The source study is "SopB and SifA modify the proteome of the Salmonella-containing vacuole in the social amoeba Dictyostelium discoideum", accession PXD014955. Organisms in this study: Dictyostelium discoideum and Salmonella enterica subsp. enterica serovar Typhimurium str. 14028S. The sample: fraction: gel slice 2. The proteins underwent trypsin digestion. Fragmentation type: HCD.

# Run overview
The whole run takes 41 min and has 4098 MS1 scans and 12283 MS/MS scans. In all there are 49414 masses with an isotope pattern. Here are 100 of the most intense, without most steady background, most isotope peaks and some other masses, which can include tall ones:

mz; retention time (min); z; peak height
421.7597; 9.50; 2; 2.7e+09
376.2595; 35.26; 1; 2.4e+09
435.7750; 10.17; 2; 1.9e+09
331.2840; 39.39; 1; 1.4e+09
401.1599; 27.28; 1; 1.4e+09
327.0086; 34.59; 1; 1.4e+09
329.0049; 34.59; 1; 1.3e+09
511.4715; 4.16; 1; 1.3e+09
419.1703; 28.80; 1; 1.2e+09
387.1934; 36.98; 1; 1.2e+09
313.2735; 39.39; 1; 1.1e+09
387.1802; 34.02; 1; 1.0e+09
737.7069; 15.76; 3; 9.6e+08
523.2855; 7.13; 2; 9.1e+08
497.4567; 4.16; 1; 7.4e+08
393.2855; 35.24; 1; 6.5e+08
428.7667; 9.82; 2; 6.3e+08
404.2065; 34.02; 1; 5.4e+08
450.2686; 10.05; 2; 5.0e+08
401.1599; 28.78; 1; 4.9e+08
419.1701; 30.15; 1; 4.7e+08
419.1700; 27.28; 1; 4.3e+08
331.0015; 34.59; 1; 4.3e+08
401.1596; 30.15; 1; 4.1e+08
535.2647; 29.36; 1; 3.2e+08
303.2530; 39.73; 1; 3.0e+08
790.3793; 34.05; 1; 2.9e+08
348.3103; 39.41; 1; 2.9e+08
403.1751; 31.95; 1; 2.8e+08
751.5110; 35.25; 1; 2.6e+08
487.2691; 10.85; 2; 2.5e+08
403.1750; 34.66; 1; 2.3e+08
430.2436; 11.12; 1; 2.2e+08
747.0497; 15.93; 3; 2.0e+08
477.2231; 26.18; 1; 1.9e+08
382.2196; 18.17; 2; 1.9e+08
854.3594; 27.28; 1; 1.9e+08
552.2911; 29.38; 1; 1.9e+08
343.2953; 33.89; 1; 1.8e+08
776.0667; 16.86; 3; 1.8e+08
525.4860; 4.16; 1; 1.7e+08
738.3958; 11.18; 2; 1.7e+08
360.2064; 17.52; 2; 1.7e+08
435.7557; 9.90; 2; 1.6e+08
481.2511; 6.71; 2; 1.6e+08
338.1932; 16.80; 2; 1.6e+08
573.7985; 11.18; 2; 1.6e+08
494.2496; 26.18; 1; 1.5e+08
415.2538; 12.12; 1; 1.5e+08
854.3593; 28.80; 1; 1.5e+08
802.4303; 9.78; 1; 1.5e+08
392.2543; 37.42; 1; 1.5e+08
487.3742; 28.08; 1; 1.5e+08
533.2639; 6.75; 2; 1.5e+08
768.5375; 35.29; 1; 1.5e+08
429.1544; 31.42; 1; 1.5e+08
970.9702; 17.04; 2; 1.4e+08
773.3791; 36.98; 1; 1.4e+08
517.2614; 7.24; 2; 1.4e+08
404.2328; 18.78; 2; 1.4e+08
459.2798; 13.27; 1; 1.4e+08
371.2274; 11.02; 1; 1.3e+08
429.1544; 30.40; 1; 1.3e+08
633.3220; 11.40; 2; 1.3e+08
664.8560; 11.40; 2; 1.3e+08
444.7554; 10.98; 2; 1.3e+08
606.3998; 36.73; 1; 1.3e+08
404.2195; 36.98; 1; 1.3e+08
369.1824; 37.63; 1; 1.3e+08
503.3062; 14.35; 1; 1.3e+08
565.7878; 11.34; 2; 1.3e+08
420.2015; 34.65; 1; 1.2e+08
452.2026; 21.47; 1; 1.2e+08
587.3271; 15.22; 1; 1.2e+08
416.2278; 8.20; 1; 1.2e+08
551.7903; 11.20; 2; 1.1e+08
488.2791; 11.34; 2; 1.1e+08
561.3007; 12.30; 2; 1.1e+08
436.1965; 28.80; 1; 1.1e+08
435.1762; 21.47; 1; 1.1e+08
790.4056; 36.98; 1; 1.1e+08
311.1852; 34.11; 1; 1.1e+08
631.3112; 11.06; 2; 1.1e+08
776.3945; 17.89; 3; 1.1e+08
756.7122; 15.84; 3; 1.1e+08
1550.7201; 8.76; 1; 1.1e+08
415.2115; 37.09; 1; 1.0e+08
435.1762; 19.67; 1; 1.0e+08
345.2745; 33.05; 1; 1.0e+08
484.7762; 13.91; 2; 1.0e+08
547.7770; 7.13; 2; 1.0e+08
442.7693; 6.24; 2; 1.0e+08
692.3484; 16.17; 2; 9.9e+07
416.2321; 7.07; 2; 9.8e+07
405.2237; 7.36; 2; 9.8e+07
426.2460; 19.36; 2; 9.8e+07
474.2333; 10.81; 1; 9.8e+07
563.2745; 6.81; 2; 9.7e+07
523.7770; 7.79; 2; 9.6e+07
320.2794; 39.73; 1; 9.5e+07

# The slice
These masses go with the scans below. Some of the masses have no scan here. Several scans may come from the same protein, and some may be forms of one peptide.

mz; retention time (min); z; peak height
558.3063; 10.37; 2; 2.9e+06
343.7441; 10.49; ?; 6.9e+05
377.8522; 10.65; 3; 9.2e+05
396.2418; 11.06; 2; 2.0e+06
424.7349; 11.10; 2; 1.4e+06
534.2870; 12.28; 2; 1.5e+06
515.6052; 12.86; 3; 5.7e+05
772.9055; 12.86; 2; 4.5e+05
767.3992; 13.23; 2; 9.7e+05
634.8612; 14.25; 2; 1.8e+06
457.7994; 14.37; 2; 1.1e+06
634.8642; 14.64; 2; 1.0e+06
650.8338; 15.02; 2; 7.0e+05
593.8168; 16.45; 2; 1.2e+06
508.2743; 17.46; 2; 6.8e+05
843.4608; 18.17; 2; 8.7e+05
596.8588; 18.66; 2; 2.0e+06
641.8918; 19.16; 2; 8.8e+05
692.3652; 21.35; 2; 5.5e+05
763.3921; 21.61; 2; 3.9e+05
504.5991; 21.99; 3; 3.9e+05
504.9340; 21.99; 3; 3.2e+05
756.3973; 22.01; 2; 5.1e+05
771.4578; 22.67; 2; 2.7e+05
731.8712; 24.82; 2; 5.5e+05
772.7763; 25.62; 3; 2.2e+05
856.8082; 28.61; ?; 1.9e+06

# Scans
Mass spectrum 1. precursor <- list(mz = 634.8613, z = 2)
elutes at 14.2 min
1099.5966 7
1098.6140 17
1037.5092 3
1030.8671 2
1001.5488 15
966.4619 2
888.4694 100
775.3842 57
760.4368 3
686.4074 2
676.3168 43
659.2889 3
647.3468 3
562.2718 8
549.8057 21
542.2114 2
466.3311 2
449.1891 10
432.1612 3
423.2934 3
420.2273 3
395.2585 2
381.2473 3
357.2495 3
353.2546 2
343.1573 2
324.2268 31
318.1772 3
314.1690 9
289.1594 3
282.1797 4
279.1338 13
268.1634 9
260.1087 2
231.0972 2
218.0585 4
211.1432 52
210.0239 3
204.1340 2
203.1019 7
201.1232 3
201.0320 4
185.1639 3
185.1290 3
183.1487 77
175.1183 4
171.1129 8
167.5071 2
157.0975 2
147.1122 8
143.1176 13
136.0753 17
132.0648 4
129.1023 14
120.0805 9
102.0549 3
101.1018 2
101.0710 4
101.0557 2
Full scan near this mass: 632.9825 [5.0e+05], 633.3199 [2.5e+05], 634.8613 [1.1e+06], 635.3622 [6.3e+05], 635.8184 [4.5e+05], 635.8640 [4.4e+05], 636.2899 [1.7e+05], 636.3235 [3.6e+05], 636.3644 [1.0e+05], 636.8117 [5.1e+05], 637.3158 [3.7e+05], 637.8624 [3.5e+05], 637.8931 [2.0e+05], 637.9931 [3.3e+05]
Candidate: VAPILVNIC(cam)NR - 99%
Protein: Maestro heat-like repeat-containing protein family member 1 (mroh1, Q54F23)
Peaks accounted for:
mz,ion
175.1183,y1 +R
289.1594,y2 +N
449.1891,y3 +C(cam)
562.2718,y4 +I
676.3168,y5 +N
775.3842,y6 +V
888.4694,y7 +L
1001.5488,y8 +I
1098.6140,y9 +P
549.8057,y9^2
171.1129,b2 +VA
268.1634,b3 +P
381.2473,b4 +I
432.1612,y3-17
659.2889,y5-17
143.1176,a2
353.2546,a4
183.1487,int PI-28
211.1432,int PI
282.1797,int API
324.2268,int PIL
423.2934,int PILV

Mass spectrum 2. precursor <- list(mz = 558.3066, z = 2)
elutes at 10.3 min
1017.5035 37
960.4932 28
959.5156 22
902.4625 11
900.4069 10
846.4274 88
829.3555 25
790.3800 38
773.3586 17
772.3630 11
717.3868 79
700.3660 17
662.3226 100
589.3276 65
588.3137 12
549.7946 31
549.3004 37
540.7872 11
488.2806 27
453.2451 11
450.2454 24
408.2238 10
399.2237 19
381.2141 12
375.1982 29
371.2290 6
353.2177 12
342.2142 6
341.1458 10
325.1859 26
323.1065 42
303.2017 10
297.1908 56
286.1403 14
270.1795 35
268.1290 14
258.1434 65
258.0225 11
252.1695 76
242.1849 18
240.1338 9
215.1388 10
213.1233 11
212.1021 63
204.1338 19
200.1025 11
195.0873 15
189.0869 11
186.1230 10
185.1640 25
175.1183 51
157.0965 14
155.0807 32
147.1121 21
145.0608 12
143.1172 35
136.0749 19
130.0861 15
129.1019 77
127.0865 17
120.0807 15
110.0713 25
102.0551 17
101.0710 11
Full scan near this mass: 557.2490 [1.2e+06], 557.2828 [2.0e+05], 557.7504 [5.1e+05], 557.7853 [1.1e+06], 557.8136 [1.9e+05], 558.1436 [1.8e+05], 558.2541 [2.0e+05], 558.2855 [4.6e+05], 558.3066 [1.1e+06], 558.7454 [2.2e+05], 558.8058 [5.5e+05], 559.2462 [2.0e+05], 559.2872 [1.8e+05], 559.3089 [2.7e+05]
Candidate: VGIEARDEVK - 45% or something else - 55%
Protein: Bifunctional metallophosphatase/5'-nucleotidase (DAX60_021170, A0A8F6S822, Salmonella enterica), if the peptide is right
Peaks accounted for:
mz,ion
147.1121,y1 +K
717.3868,y6
846.4274,y7 +E
959.5156,y8 +I
157.0965,b2 +VG
270.1795,b3 +I
399.2237,b4 +E
130.0861,y1-17
700.3660,y6-17
252.1695,b3-18
381.2141,b4-18
129.1019,a2
242.1849,a3
371.2290,a4
549.3004,prec-18^2
549.7946,prec-17^2
102.0551,immonium E

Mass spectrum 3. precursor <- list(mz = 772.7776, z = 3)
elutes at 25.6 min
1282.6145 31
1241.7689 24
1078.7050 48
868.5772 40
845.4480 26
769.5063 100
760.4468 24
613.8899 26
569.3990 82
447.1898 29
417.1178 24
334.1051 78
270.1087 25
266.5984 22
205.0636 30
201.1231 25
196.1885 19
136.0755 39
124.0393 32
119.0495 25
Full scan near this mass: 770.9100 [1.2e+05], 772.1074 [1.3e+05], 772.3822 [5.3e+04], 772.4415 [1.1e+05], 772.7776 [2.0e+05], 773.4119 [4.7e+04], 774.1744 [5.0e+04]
Candidate: GM(ox)EIITALYNNPLVSLPVILK isolated at M+2 - 90%
Protein: Paired amphipathic helix containing protein (DDB_G0281045, Q54UJ3)
Peaks accounted for:
mz,ion
569.3990,y5
769.5063,y7 +SL
868.5772,y8 +V
1078.7050,y10 +PL
205.0636,b2 +GM(ox)
334.1051,b3 +E
447.1898,b4 +I
845.4480,b8
270.1087,b3-64
201.1231,int SL
136.0755,immonium Y

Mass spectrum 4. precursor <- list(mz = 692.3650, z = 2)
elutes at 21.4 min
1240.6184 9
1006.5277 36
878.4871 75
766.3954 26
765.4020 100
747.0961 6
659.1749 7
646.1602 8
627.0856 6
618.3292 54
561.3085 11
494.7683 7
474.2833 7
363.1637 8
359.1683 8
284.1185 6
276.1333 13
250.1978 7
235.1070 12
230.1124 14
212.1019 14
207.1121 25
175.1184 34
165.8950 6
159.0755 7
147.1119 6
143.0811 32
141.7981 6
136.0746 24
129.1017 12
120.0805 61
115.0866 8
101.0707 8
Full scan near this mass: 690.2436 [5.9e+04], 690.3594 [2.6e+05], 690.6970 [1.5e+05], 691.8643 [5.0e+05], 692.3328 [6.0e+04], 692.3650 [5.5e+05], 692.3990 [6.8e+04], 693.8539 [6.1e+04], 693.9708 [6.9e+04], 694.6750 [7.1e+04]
Candidate: AASFQLFGSLWR isolated at M+1 - 99%
Protein: Maestro heat-like repeat-containing protein family member 1 (mroh1, Q54F23)
Peaks accounted for:
mz,ion
175.1184,y1 +R
474.2833,y3 +LW
561.3085,y4 +S
878.4871,y7 +LFG
1006.5277,y8 +Q
143.0811,b2 +AA
230.1124,b3 +S
618.3292,b6 +FQL
765.4020,b7 +F
494.7683,y8-18^2
212.1019,b3-18
359.1683,b4-18
115.0866,a2
159.0755,int AS
207.1121,int SF-28
235.1070,int SF
276.1333,int FQ
363.1637,int SFQ
101.0707,immonium Q
120.0805,immonium F

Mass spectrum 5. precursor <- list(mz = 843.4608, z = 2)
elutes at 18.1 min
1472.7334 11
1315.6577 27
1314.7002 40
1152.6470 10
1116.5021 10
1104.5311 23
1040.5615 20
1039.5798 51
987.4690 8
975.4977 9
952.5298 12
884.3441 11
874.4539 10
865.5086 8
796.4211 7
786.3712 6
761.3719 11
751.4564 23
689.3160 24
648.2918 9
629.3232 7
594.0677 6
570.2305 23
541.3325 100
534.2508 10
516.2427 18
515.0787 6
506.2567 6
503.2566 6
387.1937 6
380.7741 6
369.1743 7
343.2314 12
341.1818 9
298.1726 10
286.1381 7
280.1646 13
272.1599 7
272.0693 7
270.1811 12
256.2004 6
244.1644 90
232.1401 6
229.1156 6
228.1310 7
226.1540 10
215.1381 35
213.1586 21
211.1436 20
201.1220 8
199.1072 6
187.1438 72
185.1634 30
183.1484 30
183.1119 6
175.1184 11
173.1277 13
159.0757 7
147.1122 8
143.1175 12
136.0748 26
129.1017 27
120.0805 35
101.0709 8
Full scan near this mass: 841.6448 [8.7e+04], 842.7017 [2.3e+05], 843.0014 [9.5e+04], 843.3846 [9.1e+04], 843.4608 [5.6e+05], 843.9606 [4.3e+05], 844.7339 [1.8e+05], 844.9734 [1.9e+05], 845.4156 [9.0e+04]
Candidate: TLGDFISSNPIPTVPK - 99%
Protein: Maestro heat-like repeat-containing protein family member 1 (mroh1, Q54F23)
Peaks accounted for:
mz,ion
147.1122,y1 +K
244.1644,y2 +P
343.2314,y3 +V
541.3325,y5 +PT
751.4564,y7 +PI
865.5086,y8 +N
952.5298,y9 +S
1039.5798,y10 +S
1152.6470,y11 +I
215.1381,b2 +TL
272.1599,b3 +G
534.2508,b5 +DF
129.1017,y1-18
226.1540,y2-18
369.1743,b4-18
516.2427,b5-18
629.3232,b6-18
187.1438,a2
506.2567,a5
173.1277,int IS-28
183.1119,int IS-18
183.1484,int PI-28
199.1072,int PT
201.1220,int IS
211.1436,int PI
280.1646,int PTV-18
286.1381,int LGD
298.1726,int PTV
120.0805,immonium F

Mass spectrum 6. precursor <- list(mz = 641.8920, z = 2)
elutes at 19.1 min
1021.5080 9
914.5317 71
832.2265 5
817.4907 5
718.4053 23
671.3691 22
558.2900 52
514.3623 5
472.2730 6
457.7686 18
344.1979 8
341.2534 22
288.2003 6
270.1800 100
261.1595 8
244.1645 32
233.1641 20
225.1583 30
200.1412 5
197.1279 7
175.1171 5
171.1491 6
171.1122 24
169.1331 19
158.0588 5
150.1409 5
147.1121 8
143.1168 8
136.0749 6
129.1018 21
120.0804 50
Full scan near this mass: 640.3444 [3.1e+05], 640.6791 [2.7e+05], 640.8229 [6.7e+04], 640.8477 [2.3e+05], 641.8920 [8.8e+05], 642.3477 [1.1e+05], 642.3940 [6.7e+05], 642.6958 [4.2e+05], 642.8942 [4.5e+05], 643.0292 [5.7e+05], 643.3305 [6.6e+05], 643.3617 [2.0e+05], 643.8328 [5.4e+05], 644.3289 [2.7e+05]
Candidate: IGVVPVFVDIPK - 99%
Protein: Uncharacterized protein (DDB_G0269976, Q55CN9)
Peaks accounted for:
mz,ion
147.1121,y1 +K
244.1645,y2 +P
472.2730,y4 +DI
718.4053,y6 +FV
914.5317,y8 +PV
457.7686,y8^2
171.1122,b2 +IG
270.1800,b3 +V
129.1018,y1-18
143.1168,a2
169.1331,int VP-28
197.1279,int VP
344.1979,int PVF
558.2900,int PVFVD
671.3691,int PVFVDI
120.0804,immonium F

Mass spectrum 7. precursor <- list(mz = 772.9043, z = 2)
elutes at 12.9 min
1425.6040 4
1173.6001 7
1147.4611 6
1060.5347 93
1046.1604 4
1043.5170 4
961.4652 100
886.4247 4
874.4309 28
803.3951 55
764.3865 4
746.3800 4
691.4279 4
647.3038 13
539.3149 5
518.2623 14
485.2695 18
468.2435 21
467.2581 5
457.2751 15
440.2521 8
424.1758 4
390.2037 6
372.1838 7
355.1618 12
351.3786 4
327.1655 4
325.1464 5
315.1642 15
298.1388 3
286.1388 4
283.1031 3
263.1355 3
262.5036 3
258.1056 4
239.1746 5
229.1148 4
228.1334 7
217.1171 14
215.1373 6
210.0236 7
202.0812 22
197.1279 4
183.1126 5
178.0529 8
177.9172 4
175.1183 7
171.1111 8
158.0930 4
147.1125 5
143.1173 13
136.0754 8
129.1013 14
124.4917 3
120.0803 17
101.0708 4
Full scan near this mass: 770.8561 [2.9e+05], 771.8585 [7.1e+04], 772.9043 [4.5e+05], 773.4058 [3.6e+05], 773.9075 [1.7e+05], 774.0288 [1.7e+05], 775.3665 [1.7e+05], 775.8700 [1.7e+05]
Candidate: GLSNIVSAGVEQTNR - 99%
Protein: Maestro heat-like repeat-containing protein family member 1 (mroh1, Q54F23)
Peaks accounted for:
mz,ion
175.1183,y1 +R
390.2037,y3 +TN
518.2623,y4 +Q
647.3038,y5 +E
746.3800,y6 +V
803.3951,y7 +G
874.4309,y8 +A
961.4652,y9 +S
1060.5347,y10 +V
1173.6001,y11 +I
171.1111,b2 +GL
372.1838,b4 +SN
485.2695,b5 +I
158.0930,y1-17
1043.5170,y10-17
355.1618,b4-17
467.2581,b5-18
468.2435,b5-17
143.1173,a2
457.2751,a5
764.3865,prec-17^2
202.0812,int SN
228.1334,int NI
229.1148,int VE
258.1056,int EQ
286.1388,int GVE
315.1642,int LSN
101.0708,immonium Q

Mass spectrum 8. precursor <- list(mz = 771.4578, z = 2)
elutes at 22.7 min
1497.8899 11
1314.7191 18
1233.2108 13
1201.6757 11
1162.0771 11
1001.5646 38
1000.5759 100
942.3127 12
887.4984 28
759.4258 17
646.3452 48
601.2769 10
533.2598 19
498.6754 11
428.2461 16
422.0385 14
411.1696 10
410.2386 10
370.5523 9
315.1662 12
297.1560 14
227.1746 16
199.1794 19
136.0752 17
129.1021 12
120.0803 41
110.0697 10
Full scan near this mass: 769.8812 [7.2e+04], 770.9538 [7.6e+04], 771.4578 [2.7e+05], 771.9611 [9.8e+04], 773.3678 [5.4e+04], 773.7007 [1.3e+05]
Candidate: ILNSILQILEQTR isolated at M+1 - 99%
Protein: Maestro heat-like repeat-containing protein family member 1 (mroh1, Q54F23)
Peaks accounted for:
mz,ion
533.2598,y4
646.3452,y5 +L
759.4258,y6 +I
887.4984,y7 +Q
1000.5759,y8 +L
1314.7191,y11 +NSI
227.1746,b2 +IL
428.2461,b4 +NS
410.2386,b4-18
199.1794,a2

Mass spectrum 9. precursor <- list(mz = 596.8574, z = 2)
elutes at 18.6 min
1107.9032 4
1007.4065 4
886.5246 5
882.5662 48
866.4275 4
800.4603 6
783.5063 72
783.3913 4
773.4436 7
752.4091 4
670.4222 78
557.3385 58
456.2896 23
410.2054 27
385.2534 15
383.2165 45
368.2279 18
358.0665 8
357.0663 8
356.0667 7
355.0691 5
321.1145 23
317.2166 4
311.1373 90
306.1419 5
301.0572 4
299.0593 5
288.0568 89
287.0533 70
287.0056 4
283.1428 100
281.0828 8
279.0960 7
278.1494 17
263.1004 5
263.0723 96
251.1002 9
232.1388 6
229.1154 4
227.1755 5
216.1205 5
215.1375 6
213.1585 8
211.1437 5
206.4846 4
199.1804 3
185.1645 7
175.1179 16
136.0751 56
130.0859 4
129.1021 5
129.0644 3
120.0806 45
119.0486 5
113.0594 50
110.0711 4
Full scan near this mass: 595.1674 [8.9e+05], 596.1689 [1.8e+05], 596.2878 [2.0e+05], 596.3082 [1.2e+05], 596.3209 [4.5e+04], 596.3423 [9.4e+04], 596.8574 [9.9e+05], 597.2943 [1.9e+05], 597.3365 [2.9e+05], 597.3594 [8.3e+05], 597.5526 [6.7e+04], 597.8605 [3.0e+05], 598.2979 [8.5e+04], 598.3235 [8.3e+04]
Candidate: YFVLLTAPLR - 99%
Protein: Maestro heat-like repeat-containing protein family member 1 (mroh1, Q54F23)
Peaks accounted for:
mz,ion
175.1179,y1 +R
385.2534,y3 +PL
456.2896,y4 +A
557.3385,y5 +T
670.4222,y6 +L
783.5063,y7 +L
882.5662,y8 +V
311.1373,b2 +YF
410.2054,b3 +V
368.2279,y3-17
283.1428,a2
185.1645,int VL-28
199.1804,int LL-28
211.1437,int PL
213.1585,int VL
215.1375,int LT
227.1755,int LL
120.0806,immonium F
136.0751,immonium Y

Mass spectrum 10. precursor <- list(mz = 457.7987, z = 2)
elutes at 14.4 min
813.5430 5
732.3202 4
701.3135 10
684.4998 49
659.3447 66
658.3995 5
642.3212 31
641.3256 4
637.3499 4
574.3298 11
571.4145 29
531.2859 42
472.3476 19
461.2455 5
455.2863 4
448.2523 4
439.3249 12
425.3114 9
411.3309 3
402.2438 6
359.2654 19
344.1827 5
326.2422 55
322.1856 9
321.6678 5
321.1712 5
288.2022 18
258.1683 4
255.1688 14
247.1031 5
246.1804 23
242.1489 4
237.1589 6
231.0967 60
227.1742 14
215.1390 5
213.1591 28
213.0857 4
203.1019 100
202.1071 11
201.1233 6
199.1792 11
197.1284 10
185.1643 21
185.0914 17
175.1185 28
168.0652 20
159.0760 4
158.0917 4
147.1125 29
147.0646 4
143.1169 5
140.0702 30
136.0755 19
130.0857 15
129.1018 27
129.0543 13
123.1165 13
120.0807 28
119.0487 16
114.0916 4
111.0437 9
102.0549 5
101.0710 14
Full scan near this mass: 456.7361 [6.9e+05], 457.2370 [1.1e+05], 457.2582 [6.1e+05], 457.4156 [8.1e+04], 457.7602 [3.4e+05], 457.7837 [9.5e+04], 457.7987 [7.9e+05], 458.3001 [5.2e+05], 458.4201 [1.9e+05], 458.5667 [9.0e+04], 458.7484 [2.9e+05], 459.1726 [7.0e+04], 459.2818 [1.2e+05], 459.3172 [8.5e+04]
Candidate: TELVLLVK - 99%
Protein: Paired amphipathic helix containing protein (DDB_G0281045, Q54UJ3)
Peaks accounted for:
mz,ion
147.1125,y1 +K
246.1804,y2 +V
359.2654,y3 +L
472.3476,y4 +L
571.4145,y5 +V
684.4998,y6 +L
813.5430,y7 +E
231.0967,b2 +TE
344.1827,b3 +L
129.1018,y1-18
130.0857,y1-17
213.0857,b2-18
203.1019,a2
326.2422,int LVL
425.3114,int VLLV
439.3249,int LVLL
455.2863,int ELVL
102.0549,immonium E

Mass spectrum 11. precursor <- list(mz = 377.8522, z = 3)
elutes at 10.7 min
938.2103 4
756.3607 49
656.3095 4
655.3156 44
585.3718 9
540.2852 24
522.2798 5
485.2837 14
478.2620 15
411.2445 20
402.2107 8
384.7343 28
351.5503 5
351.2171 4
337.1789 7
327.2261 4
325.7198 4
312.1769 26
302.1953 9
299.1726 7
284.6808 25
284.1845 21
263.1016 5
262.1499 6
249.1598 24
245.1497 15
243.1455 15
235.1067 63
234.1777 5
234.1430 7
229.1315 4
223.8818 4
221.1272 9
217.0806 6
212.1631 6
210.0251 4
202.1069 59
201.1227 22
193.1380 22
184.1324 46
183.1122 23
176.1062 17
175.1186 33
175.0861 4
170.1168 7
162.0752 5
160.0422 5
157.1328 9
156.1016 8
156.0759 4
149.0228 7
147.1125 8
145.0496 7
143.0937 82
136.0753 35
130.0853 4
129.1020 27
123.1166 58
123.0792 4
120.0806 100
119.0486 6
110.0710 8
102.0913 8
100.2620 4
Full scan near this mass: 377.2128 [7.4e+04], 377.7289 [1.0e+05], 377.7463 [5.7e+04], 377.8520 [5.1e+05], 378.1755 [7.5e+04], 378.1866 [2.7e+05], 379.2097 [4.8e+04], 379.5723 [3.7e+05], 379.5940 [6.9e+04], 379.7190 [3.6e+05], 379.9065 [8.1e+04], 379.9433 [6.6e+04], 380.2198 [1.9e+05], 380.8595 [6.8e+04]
Candidate: LDFTDEVHR - 99%
Protein: NAD(P) transhydrogenase, mitochondrial (DDB_G0269046, Q55F30)
Peaks accounted for:
mz,ion
175.1186,y1 +R
312.1769,y2 +H
411.2445,y3 +V
540.2852,y4 +E
655.3156,y5 +D
756.3607,y6 +T
522.2798,y4-18
201.1227,a2
110.0710,immonium H
120.0806,immonium F

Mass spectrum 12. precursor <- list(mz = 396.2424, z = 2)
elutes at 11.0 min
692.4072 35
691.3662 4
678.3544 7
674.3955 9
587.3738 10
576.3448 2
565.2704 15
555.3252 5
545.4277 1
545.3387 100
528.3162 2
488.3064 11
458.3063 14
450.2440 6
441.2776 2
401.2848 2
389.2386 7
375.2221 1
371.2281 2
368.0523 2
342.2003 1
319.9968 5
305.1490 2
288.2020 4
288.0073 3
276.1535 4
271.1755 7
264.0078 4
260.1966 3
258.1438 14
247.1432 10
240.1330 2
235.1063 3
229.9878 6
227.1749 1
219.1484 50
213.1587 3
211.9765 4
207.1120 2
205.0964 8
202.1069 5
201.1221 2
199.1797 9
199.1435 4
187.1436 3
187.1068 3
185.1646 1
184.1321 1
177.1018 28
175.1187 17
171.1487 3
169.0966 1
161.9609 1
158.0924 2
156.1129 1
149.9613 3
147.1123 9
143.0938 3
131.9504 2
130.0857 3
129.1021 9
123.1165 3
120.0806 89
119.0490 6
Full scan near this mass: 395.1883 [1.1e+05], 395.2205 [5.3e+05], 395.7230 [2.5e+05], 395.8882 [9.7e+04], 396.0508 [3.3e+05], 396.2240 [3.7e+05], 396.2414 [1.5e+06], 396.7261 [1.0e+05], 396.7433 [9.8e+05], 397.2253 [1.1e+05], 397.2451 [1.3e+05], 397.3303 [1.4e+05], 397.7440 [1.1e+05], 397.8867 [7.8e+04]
Candidate: VFSGIIR - 99%
Protein: Elongation factor 2 (efbA, P15112)
Peaks accounted for:
mz,ion
175.1187,y1 +R
288.2020,y2 +I
401.2848,y3 +I
458.3063,y4 +G
545.3387,y5 +S
692.4072,y6 +F
247.1432,b2 +VF
158.0924,y1-17
271.1755,y2-17
441.2776,y4-17
528.3162,y5-17
674.3955,y6-18
219.1484,a2
199.1797,int II-28
207.1120,int FS-28
227.1749,int II
235.1063,int FS
240.1330,int SGI-18
258.1438,int SGI
371.2281,int SGII
120.0806,immonium F

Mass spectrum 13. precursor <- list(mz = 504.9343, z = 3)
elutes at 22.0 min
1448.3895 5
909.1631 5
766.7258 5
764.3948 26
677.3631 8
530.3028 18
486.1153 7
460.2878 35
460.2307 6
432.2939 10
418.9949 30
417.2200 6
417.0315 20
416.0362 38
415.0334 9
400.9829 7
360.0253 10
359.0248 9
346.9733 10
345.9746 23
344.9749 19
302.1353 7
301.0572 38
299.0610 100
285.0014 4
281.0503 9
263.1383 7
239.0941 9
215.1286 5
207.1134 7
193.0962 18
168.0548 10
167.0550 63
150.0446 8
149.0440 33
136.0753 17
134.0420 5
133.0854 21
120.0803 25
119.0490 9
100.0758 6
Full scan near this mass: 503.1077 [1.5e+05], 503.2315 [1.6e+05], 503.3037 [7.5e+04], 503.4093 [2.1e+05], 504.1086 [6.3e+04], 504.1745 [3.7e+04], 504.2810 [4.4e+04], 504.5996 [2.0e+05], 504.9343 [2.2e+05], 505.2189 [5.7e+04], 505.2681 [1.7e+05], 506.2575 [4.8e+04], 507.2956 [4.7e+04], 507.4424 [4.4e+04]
Candidate: GYSDVLISFLNQR isolated at M+1 - 80% or something else - 20%
Protein: Maestro heat-like repeat-containing protein family member 1 (mroh1, Q54F23), if the peptide is right
Peaks accounted for:
mz,ion
417.2200,y3 +NQR
530.3028,y4 +L
677.3631,y5 +F
764.3948,y6 +S
193.0962,a2
120.0803,immonium F
136.0753,immonium Y

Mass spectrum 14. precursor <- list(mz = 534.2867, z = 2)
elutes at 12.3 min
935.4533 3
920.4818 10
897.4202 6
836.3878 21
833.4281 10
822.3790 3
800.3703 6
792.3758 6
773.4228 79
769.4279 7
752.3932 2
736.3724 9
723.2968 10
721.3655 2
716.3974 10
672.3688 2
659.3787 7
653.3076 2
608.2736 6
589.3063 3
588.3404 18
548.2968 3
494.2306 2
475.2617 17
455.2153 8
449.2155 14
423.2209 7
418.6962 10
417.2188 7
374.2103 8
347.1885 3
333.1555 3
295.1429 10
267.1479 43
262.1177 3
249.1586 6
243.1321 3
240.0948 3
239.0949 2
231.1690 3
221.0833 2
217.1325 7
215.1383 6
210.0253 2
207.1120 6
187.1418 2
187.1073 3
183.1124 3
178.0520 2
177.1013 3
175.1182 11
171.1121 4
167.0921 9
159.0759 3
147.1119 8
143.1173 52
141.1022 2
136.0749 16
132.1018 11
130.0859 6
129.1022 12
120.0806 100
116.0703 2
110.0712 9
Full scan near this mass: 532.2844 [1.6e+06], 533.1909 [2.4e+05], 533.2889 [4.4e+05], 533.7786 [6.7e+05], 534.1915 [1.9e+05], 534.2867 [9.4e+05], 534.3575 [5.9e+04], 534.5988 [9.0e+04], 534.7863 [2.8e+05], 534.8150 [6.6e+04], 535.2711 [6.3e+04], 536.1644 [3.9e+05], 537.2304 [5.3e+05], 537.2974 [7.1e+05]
Candidate: FFGGAITAAGR - 99%
Protein: NAD(P) transhydrogenase, mitochondrial (DDB_G0269046, Q55F30)
Peaks accounted for:
mz,ion
175.1182,y1 +R
374.2103,y4 +AAG
475.2617,y5 +T
588.3404,y6 +I
659.3787,y7 +A
716.3974,y8 +G
773.4228,y9 +G
920.4818,y10 +F
295.1429,b2 +FF
267.1479,a2
187.1418,int IT-28
215.1383,int IT
262.1177,int FGG
333.1555,int FGGA
120.0806,immonium F

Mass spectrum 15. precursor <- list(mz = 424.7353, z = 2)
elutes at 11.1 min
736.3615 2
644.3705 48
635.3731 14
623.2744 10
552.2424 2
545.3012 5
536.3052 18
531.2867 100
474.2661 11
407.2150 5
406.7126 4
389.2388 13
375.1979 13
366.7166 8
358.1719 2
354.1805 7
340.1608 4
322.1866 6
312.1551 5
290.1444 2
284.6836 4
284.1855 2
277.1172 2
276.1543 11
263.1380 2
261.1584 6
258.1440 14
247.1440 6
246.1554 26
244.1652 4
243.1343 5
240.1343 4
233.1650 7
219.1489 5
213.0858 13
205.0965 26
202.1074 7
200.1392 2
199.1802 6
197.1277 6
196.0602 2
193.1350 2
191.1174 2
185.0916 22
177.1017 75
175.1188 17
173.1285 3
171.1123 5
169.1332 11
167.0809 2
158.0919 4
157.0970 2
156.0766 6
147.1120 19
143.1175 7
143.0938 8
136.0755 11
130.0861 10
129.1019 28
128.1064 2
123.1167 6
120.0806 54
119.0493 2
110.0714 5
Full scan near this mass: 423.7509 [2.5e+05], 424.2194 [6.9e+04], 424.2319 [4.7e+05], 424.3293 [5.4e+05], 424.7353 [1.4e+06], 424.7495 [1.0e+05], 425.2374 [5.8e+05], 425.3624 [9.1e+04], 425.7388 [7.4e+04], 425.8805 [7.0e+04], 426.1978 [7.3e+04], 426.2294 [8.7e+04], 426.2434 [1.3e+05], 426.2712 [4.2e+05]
Candidate: GFLGVEAR - 99%
Protein: Uncharacterized protein (DDB_G0269976, Q55CN9)
Peaks accounted for:
mz,ion
175.1188,y1 +R
246.1554,y2 +A
531.2867,y5 +GVE
644.3705,y6 +L
205.0965,b2 +GF
375.1979,b4 +LG
474.2661,b5 +V
158.0919,y1-17
358.1719,y3-17
177.1017,a2
129.1019,int GV-28
143.1175,int LG-28
157.0970,int GV
171.1123,int LG
233.1650,int FL-28
261.1584,int FL
120.0806,immonium F

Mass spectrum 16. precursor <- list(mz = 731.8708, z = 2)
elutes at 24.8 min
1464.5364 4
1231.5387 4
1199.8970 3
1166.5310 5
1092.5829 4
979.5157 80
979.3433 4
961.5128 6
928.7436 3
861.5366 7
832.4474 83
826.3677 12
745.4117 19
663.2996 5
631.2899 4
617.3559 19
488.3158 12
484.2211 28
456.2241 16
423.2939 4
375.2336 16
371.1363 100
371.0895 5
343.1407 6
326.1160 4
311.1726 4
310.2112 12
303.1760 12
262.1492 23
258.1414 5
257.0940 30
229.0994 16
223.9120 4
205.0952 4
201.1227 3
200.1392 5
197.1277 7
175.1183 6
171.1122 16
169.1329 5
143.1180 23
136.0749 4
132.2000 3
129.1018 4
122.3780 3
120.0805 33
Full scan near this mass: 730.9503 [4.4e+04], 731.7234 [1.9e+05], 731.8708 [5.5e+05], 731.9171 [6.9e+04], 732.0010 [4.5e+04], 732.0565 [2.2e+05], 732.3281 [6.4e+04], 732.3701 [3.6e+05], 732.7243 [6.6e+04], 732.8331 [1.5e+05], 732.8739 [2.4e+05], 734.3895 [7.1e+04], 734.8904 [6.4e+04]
Candidate: C(pyrocam)LNLFSQEIISR - 75% or something else - 25%
Protein: Paired amphipathic helix containing protein (DDB_G0281045, Q54UJ3), if the peptide is right
Peaks accounted for:
mz,ion
175.1183,y1 +R
262.1492,y2 +S
375.2336,y3 +I
488.3158,y4 +I
617.3559,y5 +E
745.4117,y6 +Q
832.4474,y7 +S
979.5157,y8 +F
257.0940,b2 +C(pyrocam)L
371.1363,b3 +N
484.2211,b4 +L
631.2899,b5 +F
961.5128,y8-18
229.0994,a2
343.1407,a3
456.2241,a4
201.1227,int IS
120.0805,immonium F

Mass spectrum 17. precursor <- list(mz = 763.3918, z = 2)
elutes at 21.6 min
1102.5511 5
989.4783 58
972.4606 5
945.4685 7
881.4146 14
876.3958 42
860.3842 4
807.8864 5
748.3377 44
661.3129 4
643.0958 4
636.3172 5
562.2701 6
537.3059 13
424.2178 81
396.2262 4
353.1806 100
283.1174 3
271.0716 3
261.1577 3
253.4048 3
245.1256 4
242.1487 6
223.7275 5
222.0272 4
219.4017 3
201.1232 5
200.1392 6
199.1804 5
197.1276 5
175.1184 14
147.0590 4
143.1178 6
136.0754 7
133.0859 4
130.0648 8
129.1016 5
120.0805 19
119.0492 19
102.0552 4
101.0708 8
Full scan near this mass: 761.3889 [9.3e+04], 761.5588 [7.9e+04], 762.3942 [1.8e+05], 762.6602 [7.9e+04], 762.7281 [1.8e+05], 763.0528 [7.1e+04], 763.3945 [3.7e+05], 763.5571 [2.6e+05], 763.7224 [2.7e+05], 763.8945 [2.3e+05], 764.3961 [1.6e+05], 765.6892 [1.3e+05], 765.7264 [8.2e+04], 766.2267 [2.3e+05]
Candidate: (pyro)-QLQALLQGENC(cam)LR - 99%
Protein: Paired amphipathic helix containing protein (DDB_G0281045, Q54UJ3)
Peaks accounted for:
mz,ion
175.1184,y1 +R
562.2701,y4 +NC(cam)L
748.3377,y6 +GE
876.3958,y7 +Q
989.4783,y8 +L
353.1806,b3 +(pyro)-QLQ
424.2178,b4 +A
537.3059,b5 +L
972.4606,y8-17
197.1276,a2
242.1487,int LQ
101.0708,immonium Q
102.0552,immonium E

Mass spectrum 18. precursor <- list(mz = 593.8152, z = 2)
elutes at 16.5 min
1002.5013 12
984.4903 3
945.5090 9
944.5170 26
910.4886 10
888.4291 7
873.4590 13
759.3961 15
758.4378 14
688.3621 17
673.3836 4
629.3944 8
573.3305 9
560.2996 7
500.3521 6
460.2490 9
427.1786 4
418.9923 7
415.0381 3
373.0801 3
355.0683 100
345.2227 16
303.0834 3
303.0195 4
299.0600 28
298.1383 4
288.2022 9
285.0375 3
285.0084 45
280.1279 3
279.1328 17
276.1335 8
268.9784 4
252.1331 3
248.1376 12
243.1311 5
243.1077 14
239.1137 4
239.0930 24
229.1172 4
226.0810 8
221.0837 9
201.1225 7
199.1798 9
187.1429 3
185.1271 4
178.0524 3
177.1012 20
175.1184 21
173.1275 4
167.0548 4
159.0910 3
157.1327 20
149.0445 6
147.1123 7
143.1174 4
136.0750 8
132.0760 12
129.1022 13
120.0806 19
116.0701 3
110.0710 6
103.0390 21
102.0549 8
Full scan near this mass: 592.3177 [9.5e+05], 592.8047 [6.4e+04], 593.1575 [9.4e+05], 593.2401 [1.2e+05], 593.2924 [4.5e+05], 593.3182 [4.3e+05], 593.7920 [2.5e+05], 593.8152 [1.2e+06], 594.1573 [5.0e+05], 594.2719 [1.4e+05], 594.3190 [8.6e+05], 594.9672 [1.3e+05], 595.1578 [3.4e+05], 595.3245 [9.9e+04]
Candidate: NQWEELVLR - 99%
Protein: Maestro heat-like repeat-containing protein family member 1 (mroh1, Q54F23)
Peaks accounted for:
mz,ion
175.1184,y1 +R
288.2022,y2 +L
500.3521,y4 +LV
629.3944,y5 +E
758.4378,y6 +E
944.5170,y7 +W
243.1077,b2 +NQ
226.0810,b2-17
102.0549,immonium E
159.0910,immonium W

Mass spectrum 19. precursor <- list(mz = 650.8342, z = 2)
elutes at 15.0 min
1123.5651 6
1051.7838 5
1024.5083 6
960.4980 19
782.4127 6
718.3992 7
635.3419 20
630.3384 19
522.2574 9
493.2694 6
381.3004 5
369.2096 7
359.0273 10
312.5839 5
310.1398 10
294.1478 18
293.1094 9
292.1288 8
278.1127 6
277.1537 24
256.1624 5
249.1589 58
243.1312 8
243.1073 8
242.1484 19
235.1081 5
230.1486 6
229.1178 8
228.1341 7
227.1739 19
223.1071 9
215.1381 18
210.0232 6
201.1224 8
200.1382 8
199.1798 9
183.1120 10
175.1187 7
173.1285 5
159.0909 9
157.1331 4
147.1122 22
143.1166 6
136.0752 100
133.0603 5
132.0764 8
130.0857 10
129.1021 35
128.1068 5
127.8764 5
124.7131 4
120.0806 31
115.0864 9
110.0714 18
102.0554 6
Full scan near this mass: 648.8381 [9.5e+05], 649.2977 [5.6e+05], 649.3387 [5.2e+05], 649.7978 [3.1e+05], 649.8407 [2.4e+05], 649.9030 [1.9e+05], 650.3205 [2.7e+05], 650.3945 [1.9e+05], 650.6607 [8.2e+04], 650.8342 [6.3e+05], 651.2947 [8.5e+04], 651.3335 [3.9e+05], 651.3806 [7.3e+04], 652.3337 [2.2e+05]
Candidate: IYNQFLDIM(ox)K - 90%
Protein: Paired amphipathic helix containing protein (DDB_G0281045, Q54UJ3)
Peaks accounted for:
mz,ion
147.1122,y1 +K
294.1478,y2 +M(ox)
522.2574,y4 +DI
635.3419,y5 +L
782.4127,y6 +F
1024.5083,y8 +NQ
277.1537,b2 +IY
129.1021,y1-18
130.0857,y1-17
230.1486,y2-64
249.1589,a2
201.1224,int LD-28
229.1178,int LD
243.1073,int NQ
278.1127,int YN
120.0806,immonium F
136.0752,immonium Y

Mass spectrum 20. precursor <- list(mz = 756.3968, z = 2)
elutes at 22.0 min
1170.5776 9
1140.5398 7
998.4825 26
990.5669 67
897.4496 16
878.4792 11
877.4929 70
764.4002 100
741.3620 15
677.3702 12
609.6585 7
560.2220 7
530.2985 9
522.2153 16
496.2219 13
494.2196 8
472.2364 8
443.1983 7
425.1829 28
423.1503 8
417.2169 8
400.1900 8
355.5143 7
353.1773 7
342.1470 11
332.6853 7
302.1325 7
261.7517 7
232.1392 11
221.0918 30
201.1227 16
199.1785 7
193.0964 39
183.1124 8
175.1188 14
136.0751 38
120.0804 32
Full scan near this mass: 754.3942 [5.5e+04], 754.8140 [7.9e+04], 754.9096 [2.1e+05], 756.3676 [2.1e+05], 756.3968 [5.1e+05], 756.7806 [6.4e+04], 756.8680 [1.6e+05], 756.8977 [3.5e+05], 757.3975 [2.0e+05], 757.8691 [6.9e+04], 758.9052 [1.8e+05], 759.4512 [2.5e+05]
Candidate: GYSDVLISFLNQR - 99%
Protein: Maestro heat-like repeat-containing protein family member 1 (mroh1, Q54F23)
Peaks accounted for:
mz,ion
175.1188,y1 +R
417.2169,y3 +NQ
530.2985,y4 +L
677.3702,y5 +F
764.4002,y6 +S
877.4929,y7 +I
990.5669,y8 +L
221.0918,b2 +GY
423.1503,b4 +SD
522.2153,b5 +V
400.1900,y3-17
193.0964,a2
494.2196,a5
183.1124,int IS-18
201.1227,int IS
302.1325,int SDV
120.0804,immonium F
136.0751,immonium Y

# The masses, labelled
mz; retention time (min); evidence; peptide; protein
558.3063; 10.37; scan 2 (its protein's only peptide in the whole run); VGIEARDEVK (only a guess); Bifunctional metallophosphatase/5'-nucleotidase (A0A8F6S822), if the peptide is right (rests on one peptide)
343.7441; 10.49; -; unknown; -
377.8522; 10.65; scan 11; LDFTDEVHR; NAD(P) transhydrogenase, mitochondrial (Q55F30)
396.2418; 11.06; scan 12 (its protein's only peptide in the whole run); VFSGIIR; efbA (rests on one peptide)
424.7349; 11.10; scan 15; GFLGVEAR; Uncharacterized protein (Q55CN9)
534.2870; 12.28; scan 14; FFGGAITAAGR; NAD(P) transhydrogenase, mitochondrial (Q55F30)
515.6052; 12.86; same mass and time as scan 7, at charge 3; GLSNIVSAGVEQTNR; mroh1
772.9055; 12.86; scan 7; GLSNIVSAGVEQTNR; mroh1
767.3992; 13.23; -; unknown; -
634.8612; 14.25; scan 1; VAPILVNIC(cam)NR; mroh1
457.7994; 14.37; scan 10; TELVLLVK; Paired amphipathic helix containing protein (Q54UJ3)
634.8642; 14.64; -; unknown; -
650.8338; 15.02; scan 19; IYNQFLDIM(ox)K; Paired amphipathic helix containing protein (Q54UJ3)
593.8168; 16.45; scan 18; NQWEELVLR; mroh1
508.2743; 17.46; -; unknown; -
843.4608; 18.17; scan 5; TLGDFISSNPIPTVPK; mroh1
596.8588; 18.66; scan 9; YFVLLTAPLR; mroh1
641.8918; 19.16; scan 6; IGVVPVFVDIPK; Uncharacterized protein (Q55CN9)
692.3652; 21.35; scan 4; AASFQLFGSLWR isolated at M+1; mroh1
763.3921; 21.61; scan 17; (pyro)-QLQALLQGENC(cam)LR; Paired amphipathic helix containing protein (Q54UJ3)
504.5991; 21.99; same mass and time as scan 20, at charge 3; GYSDVLISFLNQR; mroh1
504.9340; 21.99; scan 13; GYSDVLISFLNQR isolated at M+1 (uncertain); mroh1, if the peptide is right
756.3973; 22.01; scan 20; GYSDVLISFLNQR; mroh1
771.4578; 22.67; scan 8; ILNSILQILEQTR isolated at M+1; mroh1
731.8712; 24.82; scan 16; C(pyrocam)LNLFSQEIISR (uncertain); Paired amphipathic helix containing protein (Q54UJ3), if the peptide is right
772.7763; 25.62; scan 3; GM(ox)EIITALYNNPLVSLPVILK isolated at M+2; Paired amphipathic helix containing protein (Q54UJ3)
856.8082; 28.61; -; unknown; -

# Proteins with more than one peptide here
- Scans 1, 4, 5, 7, 8, 9, 18 and 20: 8 peptides of Maestro heat-like repeat-containing protein family member 1 (mroh1, Q54F23). These scans cover residues 71-83, 152-167, 352-364, 560-569, 619-627, 1390-1404, 1444-1454 and 1468-1479 of its 1647 residues. Scan 13 may belong here too.
- Scans 3, 10, 17 and 19: 4 peptides of Paired amphipathic helix containing protein (DDB_G0281045, Q54UJ3). These scans cover residues 435-444, 1128-1135, 1307-1327 and 1722-1734 of its 1934 residues. Scan 16 may belong here too.
- Scans 6 and 15: 2 peptides of Uncharacterized protein (DDB_G0269976, Q55CN9). These scans cover residues 371-378 and 656-667 of its 700 residues.
- Scans 11 and 14: 2 peptides of NAD(P) transhydrogenase, mitochondrial (DDB_G0269046, Q55F30). These scans cover residues 290-300 and 484-492 of its 1163 residues.